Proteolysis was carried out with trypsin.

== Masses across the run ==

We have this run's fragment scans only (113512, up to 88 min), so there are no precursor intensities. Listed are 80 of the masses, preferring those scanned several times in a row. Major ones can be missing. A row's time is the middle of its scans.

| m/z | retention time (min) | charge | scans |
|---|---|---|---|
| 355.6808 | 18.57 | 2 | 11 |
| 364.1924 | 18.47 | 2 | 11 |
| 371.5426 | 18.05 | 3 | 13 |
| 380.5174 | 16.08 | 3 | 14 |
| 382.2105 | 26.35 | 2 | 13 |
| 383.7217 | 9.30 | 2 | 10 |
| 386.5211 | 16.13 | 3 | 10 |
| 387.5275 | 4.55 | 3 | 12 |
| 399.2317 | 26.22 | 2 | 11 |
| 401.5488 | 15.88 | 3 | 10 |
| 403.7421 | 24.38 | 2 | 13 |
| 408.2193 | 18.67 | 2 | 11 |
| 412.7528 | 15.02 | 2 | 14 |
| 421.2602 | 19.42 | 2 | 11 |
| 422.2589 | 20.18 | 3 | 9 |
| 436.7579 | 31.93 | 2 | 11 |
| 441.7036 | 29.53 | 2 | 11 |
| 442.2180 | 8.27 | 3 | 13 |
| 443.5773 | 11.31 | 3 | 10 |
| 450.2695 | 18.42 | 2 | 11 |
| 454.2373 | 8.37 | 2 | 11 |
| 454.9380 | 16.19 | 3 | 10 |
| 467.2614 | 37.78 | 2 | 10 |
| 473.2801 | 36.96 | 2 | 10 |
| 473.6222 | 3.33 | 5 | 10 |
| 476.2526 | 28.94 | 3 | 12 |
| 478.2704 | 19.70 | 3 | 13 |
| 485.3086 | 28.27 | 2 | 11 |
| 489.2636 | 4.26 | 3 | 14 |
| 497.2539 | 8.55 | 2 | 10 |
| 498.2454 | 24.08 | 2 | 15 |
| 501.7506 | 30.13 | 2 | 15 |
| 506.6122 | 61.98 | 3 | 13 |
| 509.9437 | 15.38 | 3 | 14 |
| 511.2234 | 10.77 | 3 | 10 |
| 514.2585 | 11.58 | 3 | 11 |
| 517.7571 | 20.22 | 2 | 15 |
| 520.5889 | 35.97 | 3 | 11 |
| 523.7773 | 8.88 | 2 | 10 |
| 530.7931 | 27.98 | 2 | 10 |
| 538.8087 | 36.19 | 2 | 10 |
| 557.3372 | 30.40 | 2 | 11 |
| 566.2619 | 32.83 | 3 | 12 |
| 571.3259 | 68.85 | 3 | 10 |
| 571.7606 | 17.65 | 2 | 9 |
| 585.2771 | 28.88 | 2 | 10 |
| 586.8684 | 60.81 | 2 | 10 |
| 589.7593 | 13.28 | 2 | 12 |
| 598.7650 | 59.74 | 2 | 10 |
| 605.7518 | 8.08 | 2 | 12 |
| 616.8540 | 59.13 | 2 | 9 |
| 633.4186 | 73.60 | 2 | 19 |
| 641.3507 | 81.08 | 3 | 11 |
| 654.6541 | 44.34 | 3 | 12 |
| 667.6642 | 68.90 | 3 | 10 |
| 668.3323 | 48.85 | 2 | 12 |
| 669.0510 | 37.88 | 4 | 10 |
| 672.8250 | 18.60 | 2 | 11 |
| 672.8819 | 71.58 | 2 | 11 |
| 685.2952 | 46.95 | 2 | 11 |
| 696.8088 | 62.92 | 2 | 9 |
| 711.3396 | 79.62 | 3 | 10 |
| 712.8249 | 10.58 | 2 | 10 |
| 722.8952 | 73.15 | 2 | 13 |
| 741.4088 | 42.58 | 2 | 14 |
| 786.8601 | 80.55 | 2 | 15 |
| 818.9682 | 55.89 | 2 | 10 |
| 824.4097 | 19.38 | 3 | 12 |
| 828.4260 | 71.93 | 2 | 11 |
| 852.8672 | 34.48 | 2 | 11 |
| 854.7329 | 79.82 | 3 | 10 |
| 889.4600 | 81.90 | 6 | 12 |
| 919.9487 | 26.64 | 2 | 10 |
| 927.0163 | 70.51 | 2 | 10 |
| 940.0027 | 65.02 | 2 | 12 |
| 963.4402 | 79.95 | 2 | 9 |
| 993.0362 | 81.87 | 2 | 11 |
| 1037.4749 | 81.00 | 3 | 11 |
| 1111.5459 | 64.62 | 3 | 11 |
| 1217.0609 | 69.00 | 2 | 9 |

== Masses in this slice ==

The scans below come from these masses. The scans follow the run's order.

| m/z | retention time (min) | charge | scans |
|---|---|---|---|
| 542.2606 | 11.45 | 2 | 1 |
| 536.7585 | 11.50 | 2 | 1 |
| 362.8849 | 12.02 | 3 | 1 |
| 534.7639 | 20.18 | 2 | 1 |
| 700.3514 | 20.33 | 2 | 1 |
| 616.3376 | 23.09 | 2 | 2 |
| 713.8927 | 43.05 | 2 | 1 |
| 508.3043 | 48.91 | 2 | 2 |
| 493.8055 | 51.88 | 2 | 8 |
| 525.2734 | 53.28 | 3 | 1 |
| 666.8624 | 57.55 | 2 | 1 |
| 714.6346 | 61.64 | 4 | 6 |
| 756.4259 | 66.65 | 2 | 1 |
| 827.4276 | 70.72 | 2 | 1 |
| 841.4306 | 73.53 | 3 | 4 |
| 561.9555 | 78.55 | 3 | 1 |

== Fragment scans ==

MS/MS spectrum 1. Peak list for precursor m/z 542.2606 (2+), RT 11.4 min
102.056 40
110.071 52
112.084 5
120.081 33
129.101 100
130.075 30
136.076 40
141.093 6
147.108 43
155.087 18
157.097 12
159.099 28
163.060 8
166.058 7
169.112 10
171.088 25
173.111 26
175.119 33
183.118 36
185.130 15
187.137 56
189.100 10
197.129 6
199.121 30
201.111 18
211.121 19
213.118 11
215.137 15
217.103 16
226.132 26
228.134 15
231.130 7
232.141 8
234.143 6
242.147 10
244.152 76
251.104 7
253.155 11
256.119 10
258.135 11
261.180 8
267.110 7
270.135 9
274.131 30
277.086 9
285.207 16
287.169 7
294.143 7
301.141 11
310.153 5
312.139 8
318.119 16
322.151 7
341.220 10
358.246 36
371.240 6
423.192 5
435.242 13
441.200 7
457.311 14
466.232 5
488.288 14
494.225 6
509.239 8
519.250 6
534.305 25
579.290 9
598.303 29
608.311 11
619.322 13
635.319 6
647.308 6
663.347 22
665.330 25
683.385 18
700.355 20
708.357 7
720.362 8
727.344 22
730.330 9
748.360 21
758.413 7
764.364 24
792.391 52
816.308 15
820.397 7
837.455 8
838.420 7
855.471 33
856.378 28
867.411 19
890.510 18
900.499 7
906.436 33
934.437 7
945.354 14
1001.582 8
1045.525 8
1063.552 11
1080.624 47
Identified fragments:
y1+	175.119
y2+	322.151
y3+	435.242
y4+	598.303
y5+	727.344
y6+	856.378
b2+	228.134
y3-CH4SO+	371.240
y4-CH4SO+	534.305
y5-CH4SO+	663.347
y6-CH4SO+	792.391
y7-CH4SO+	906.436
Imm-E	102.056
Imm-Y	136.076
Proposed peptides:
1. LNEEYLM[+15.9949]R: 0.90

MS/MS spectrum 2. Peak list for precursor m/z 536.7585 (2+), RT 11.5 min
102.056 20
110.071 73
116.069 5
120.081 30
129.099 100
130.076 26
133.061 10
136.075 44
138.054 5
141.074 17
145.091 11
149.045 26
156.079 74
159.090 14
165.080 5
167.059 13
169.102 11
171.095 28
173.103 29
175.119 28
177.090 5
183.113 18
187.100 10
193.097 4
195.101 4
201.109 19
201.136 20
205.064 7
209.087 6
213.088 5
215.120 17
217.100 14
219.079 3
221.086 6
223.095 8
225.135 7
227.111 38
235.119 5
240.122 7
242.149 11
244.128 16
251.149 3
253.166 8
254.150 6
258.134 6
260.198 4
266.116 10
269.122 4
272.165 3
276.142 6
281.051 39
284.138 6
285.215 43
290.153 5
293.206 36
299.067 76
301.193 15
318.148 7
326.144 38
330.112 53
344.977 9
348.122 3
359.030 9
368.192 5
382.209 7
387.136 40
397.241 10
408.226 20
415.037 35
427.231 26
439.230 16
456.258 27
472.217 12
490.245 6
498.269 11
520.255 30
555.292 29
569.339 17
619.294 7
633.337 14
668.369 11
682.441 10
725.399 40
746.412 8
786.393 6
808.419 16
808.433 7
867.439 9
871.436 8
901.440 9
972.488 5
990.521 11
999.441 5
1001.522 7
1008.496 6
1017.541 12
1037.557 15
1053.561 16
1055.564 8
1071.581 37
Identified fragments:
y1+	156.079
y2+	227.111
y4+	427.231
y5+	555.292
y6+	668.369
y7+	725.399
b3+	348.122
y8-CH4SO+	808.433
b3-H2O+	330.112
b4-H2O+	387.136
a1+	102.056
internal M[+15.9949]GI	318.148
Imm-H	110.071
Proposed peptides:
1. EAM[+15.9949]GIQSLAH: 0.99

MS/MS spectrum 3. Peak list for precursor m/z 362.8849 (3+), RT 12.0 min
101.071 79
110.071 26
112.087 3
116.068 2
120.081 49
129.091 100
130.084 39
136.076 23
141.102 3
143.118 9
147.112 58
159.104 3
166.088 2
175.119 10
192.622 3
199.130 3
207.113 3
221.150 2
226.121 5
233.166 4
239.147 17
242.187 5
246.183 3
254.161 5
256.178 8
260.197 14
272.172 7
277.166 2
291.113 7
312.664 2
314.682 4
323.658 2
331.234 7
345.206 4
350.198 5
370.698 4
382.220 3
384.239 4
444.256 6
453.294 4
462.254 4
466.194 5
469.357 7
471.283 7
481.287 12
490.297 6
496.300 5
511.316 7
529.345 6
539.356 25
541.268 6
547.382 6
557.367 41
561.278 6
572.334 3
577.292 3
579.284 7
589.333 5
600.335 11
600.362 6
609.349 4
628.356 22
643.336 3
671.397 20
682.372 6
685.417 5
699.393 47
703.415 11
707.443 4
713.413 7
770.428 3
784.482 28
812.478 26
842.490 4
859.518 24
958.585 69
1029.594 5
Identified fragments:
y1+	147.112
y2+	260.197
y3+	331.234
y6+	703.415
y7+	859.518
y8+	958.585
b4+	384.239
b4++	192.622
b5+	481.287
b6+	609.349
y1-NH3+	130.084
y2-H2O+	242.187
y5-NH3+	589.333
y7-NH3+	842.490
y8-NH3++	471.283
a2+	101.071
a5+	453.294
internal RPQ	382.220
Imm-R-NH3	112.087
Imm-F	120.081
Proposed peptides:
1. GAVRPQFALK: 0.99

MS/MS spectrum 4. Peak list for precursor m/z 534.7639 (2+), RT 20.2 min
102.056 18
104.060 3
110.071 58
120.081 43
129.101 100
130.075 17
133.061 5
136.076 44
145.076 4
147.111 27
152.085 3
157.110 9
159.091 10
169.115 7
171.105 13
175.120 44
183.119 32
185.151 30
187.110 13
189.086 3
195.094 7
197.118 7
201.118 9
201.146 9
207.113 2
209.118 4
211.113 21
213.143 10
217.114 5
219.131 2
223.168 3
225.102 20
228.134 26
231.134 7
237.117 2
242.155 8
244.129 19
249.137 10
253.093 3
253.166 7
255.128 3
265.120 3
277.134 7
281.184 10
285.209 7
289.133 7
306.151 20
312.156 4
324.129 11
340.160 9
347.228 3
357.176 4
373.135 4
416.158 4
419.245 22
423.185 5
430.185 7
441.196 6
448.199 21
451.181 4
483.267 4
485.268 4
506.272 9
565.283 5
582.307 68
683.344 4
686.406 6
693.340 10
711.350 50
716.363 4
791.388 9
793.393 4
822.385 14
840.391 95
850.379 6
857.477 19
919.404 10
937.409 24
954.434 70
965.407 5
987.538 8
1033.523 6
Identified fragments:
y1+	175.120
y3+	419.245
y4+	582.307
y5+	711.350
y6+	840.391
y7+	954.434
b2+	228.134
b3+	357.176
y1-H2O+	157.110
y2-NH3+	289.133
y4-NH3+	565.283
y5-H2O+	693.340
y6-H2O+	822.385
y7-NH3+	937.409
internal NEE	373.135
Imm-E	102.056
Imm-Y	136.076
Proposed peptides:
1. LNEEYLMR via the M+1 peak: 0.99

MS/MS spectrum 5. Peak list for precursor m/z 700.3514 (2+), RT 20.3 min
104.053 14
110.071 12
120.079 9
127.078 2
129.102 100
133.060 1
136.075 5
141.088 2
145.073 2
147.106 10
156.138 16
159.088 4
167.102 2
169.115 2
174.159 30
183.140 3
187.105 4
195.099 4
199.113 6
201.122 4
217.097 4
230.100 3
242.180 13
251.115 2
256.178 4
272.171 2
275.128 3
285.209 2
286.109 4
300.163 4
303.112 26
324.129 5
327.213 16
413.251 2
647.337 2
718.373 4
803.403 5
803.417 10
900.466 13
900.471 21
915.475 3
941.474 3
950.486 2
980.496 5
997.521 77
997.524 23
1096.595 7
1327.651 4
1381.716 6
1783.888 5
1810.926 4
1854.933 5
Identified fragments:
y7+	803.417
y8+	900.466
y9+	997.521
y10+	1096.595
b3+	303.112
y9-NH3+	980.496
Imm-M	104.053
Imm-F	120.079
Proposed peptides:
1. NGMVPPPQQFAGR via the M+1 peak: 0.85
2. other: 0.15

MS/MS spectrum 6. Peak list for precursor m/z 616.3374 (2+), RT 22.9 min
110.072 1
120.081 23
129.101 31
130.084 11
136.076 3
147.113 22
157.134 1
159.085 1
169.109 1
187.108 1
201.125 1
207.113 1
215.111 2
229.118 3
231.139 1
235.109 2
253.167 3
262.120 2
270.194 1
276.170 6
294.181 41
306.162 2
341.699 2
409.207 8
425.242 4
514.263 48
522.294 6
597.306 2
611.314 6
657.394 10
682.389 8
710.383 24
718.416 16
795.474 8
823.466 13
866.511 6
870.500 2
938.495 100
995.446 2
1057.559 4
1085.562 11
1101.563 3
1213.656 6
Identified fragments:
y1+	147.113
y2+	294.181
y3+	409.207
y4+	522.294
y6+	718.416
b2+	270.194
b4+	514.263
b5+	611.314
b5++	306.162
b6+	710.383
b7+	823.466
b8+	938.495
b9+	1085.562
y1-H2O+	129.101
y1-NH3+	130.084
y2-H2O+	276.170
y9-NH3+	1101.563
b2-NH3+	253.167
a6+	682.389
a7+	795.474
internal LD-CO	201.125
internal LD	229.118
internal DPVL	425.242
Imm-F	120.081
Proposed peptides:
1. IREDPVLDFK: 0.99

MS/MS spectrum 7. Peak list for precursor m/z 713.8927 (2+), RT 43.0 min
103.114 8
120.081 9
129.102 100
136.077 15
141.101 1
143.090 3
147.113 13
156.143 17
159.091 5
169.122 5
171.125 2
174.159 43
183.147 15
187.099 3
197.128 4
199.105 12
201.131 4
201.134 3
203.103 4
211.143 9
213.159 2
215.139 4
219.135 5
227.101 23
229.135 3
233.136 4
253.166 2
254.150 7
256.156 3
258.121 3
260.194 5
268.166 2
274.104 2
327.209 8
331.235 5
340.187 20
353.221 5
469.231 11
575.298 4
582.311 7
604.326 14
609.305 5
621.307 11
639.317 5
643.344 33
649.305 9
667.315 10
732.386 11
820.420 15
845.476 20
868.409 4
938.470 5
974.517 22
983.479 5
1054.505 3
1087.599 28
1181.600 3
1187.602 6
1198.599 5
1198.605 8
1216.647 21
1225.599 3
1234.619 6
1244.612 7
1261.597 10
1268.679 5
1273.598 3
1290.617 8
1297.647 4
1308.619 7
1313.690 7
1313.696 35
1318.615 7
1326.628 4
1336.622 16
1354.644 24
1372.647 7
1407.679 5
Identified fragments:
y1+	147.113
y2+	260.194
y3+	331.235
y6+	604.326
y7+	732.386
y8+	845.476
y9+	974.517
y10+	1087.599
y11+	1216.647
y12+	1313.696
b2+	211.143
b3+	340.187
b5+	582.311
y1-H2O+	129.102
a2+	183.147
internal SAD	274.104
internal PELE	469.231
Proposed peptides:
1. LPELELQSADALK: 0.50
2. IPELELQSADALK: 0.50
The I/L forms fit the peaks equally well.

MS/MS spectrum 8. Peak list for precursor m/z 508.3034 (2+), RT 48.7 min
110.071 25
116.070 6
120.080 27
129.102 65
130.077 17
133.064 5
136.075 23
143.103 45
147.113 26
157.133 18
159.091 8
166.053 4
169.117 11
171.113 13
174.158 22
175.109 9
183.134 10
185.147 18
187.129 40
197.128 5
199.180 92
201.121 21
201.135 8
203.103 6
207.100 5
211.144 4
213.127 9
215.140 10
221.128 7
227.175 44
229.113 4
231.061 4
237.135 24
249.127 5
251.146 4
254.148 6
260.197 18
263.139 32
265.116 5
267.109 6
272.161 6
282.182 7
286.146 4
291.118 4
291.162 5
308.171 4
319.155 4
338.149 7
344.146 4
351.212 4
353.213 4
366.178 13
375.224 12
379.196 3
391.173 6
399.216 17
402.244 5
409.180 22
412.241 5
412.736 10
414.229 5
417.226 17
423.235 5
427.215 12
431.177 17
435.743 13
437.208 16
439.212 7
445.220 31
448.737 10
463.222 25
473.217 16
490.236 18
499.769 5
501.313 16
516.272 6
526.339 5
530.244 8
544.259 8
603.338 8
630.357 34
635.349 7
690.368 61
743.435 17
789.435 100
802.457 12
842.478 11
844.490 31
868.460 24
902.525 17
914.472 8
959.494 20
Identified fragments:
y1+	147.113
y2+	260.197
y3+	375.224
y5+	603.338
y6+	690.368
y7+	789.435
y8+	902.525
b2+	227.175
y1-H2O+	129.102
a2+	199.180
internal LDD	344.146
internal SLDD	431.177
Proposed peptides:
1. LLVSLDDLK: 0.99

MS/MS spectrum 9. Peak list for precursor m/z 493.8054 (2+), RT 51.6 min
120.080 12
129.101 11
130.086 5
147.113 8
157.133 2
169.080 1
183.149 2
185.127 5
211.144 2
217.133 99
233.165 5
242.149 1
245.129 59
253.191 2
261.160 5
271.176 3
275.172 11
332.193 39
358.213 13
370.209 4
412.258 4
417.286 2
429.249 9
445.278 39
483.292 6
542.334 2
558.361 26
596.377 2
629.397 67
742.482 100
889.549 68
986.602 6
Identified fragments:
y1+	147.113
y6+	629.397
y7+	742.482
b2+	245.129
b3+	358.213
y1-H2O+	129.101
y1-NH3+	130.086
a2+	217.133
p+	986.602
internal PI-CO	183.149
internal PI	211.144
Imm-F	120.080
Proposed peptides:
1. FPIVLVGNK: 0.60
2. other: 0.40

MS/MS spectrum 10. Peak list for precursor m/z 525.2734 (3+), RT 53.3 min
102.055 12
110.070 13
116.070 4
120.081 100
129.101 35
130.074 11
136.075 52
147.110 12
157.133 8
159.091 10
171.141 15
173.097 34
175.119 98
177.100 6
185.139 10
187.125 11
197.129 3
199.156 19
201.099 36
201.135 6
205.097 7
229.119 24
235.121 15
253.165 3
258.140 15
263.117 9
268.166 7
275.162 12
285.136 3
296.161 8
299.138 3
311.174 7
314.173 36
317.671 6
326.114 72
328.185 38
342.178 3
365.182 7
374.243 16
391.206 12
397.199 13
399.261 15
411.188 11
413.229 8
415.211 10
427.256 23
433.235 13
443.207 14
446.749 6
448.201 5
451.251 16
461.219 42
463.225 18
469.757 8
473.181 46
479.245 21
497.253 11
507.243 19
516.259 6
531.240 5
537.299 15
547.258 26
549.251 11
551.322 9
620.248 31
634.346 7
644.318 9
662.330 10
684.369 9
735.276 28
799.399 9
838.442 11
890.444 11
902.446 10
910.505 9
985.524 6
Identified fragments:
y1+	147.110
y3+	374.243
y4+	537.299
y5+	684.369
y6+	799.399
b3+	448.201
b4+	549.251
b5+	662.330
b7+	890.444
y1-H2O+	129.101
b4-H2O+	531.240
b5-H2O+	644.318
Imm-H	110.070
Imm-F	120.081
Imm-Y	136.075
Proposed peptides:
1. YFHTLLDFYVQK: 0.99

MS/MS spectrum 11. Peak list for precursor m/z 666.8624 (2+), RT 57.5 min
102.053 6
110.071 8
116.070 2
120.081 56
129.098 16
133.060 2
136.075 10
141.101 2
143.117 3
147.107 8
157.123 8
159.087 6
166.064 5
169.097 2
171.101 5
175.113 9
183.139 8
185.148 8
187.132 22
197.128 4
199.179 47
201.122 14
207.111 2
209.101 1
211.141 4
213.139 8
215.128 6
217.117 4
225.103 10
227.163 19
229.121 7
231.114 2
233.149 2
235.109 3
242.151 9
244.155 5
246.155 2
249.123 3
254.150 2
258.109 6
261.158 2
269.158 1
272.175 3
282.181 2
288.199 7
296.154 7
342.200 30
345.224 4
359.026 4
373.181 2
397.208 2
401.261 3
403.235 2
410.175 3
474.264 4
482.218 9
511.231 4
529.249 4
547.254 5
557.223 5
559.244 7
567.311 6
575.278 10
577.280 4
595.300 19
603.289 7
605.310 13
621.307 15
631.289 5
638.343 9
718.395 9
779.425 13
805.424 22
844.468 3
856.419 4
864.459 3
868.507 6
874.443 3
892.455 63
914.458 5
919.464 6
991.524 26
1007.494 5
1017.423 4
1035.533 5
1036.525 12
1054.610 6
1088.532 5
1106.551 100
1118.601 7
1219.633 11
Identified fragments:
y2+	246.155
y3+	345.224
y4+	474.264
y5+	605.310
y6+	718.395
y7+	805.424
y8+	892.455
y9+	991.524
y10+	1106.551
y11+	1219.633
b3+	342.200
y8-H2O+	874.443
y10-H2O+	1088.532
a2+	199.179
Imm-E	102.053
Proposed peptides:
1. IIDVSSIMEVAR: 0.99

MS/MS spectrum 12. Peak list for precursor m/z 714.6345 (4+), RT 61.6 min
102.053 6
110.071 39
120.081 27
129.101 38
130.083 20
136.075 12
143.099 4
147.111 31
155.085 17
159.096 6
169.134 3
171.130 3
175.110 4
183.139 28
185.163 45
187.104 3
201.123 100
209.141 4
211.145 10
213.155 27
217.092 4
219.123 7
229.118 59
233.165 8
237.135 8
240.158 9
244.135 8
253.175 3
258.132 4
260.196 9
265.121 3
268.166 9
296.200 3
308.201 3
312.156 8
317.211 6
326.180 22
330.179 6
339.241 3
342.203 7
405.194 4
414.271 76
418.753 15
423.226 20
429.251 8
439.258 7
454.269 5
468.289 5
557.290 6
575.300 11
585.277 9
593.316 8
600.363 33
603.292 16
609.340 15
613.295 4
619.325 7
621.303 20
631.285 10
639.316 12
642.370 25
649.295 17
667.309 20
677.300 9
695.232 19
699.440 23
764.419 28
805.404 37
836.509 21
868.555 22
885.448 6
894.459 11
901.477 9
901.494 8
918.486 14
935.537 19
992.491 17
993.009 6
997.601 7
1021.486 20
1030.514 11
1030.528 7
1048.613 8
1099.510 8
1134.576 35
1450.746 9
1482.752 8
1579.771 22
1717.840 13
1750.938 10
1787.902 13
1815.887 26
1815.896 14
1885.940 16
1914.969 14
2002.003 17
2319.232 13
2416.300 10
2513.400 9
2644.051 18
Identified fragments:
y1+	147.111
y2+	260.196
y4+	414.271
y6+	600.363
y7+	699.440
y8+	836.509
y8++	418.753
y9++	468.289
y15+	1750.938
b2+	229.118
b3+	342.203
b4+	439.258
b7+	764.419
y1-H2O+	129.101
b17-H2O+	2002.003
a2+	201.123
internal PGI	268.166
internal PPLD	423.226
Imm-H	110.071
Imm-Y	136.075
Proposed peptides:
1. DLIPPLDILDHEKEYEVHVSVPGIK: 0.99

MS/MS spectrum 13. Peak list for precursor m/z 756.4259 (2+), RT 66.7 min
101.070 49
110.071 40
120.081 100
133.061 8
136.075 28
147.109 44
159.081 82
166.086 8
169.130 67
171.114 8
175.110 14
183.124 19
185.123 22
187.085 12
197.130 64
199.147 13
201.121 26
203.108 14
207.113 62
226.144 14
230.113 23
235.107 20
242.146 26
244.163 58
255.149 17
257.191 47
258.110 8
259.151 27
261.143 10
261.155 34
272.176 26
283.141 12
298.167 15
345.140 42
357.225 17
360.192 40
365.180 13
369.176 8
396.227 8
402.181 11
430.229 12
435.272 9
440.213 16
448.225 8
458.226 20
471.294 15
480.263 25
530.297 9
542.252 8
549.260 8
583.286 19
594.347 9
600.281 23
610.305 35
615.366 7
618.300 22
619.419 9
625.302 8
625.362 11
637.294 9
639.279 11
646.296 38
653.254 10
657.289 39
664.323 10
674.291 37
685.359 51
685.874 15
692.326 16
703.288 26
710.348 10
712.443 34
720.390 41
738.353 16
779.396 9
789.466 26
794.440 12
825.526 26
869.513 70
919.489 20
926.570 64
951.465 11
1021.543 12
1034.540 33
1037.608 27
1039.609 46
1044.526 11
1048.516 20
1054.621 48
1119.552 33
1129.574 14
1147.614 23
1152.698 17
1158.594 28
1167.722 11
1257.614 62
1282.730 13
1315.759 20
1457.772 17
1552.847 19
Identified fragments:
y2+	244.163
y4+	471.294
y6+	712.443
y7+	825.526
y8+	926.570
y9+	1054.621
y10+	1167.722
y11+	1282.730
b3+	230.113
b4+	345.140
b5+	458.226
y9-NH3+	1037.608
b5-H2O+	440.213
a5+	430.229
Imm-Q	101.070
Proposed peptides:
1. SAADLQTLLQNLPK: 0.99

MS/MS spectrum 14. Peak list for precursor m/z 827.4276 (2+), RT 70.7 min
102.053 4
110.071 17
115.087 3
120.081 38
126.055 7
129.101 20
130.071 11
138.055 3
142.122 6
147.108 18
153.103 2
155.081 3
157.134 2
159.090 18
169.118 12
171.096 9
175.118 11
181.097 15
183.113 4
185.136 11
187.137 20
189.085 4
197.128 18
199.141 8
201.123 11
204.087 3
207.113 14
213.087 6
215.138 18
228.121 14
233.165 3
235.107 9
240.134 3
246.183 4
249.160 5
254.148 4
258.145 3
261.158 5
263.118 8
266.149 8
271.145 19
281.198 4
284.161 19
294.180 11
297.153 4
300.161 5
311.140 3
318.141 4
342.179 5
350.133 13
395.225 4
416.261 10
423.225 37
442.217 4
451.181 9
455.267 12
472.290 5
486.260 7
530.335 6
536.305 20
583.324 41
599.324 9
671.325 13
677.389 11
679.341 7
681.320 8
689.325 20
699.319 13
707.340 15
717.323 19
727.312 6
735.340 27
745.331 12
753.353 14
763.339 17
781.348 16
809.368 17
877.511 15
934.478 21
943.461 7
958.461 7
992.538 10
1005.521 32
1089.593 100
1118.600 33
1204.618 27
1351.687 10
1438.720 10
Identified fragments:
y2+	246.183
y8+	877.511
y9+	992.538
y10+	1089.593
y11+	1204.618
y12+	1351.687
y13+	1438.720
b2+	215.138
y1-H2O+	129.101
b2-H2O+	197.128
b3-H2O+	284.161
internal SFD	350.133
internal TSFD	451.181
Imm-F	120.081
Proposed peptides:
1. LTSFDPDSLFNGIVK via the M+1 peak: 0.99

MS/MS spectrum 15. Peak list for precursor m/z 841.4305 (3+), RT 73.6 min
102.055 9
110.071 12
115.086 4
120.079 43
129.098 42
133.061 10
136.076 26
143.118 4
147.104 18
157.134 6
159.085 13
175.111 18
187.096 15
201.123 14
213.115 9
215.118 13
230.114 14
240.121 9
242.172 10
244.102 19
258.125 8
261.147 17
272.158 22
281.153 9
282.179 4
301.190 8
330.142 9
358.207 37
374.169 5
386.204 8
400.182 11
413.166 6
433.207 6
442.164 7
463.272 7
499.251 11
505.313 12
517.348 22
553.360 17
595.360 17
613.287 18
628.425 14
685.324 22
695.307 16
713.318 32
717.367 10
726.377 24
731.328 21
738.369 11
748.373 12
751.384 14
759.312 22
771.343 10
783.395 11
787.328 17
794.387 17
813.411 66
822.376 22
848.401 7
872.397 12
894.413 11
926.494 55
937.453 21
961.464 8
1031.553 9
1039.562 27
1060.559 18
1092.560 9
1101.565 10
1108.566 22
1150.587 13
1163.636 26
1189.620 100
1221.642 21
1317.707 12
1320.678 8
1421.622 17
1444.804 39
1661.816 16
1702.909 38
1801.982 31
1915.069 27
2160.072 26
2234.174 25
Identified fragments: no ion series assigned
Proposed peptides: unknown

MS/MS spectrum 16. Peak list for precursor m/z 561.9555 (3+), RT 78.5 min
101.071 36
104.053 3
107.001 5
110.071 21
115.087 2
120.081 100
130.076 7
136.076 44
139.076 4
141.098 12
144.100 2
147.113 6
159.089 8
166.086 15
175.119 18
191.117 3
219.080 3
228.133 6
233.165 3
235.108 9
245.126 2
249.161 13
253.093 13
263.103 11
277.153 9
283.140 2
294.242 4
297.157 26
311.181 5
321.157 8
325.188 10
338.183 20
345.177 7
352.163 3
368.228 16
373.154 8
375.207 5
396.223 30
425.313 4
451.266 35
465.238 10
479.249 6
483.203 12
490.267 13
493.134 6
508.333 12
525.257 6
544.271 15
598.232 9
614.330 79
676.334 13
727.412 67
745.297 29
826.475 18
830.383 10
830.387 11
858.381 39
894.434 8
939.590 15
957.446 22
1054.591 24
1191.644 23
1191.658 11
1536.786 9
Identified fragments:
y1+	175.119
y2+	338.183
y3+	451.266
y4+	614.330
y5+	727.412
y6+	826.475
y8+	1054.591
y9+	1191.658
y12+	1536.786
b2+	263.103
b6+	745.297
b6++	373.154
b7+	858.381
b8+	957.446
y2-NH3+	321.157
a2+	235.108
a7+	830.387
internal LY-CO	249.161
internal HD	253.093
internal LY	277.153
internal VHD	352.163
internal DMVH	483.203
Imm-M	104.053
Imm-H	110.071
Imm-F	120.081
Imm-Y	136.076
Proposed peptides:
1. FDMVHDLVLYLYR: 0.99

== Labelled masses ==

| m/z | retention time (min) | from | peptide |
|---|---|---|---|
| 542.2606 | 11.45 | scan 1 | LNEEYLM[+15.9949]R |
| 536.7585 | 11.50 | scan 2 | EAM[+15.9949]GIQSLAH |
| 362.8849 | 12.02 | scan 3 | GAVRPQFALK |
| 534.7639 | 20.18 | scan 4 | LNEEYLMR via the M+1 peak |
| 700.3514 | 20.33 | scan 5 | NGMVPPPQQFAGR via the M+1 peak |
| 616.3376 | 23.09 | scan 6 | IREDPVLDFK |
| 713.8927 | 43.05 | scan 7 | LPELELQSADALK (I or L uncertain) |
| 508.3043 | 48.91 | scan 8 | LLVSLDDLK |
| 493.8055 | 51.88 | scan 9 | FPIVLVGNK (uncertain) |
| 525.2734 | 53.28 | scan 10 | YFHTLLDFYVQK |
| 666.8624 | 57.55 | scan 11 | IIDVSSIMEVAR |
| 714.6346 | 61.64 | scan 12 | DLIPPLDILDHEKEYEVHVSVPGIK |
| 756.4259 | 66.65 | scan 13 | SAADLQTLLQNLPK |
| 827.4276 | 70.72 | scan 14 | LTSFDPDSLFNGIVK via the M+1 peak |
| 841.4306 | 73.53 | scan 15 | unknown |
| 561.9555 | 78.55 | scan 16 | FDMVHDLVLYLYR |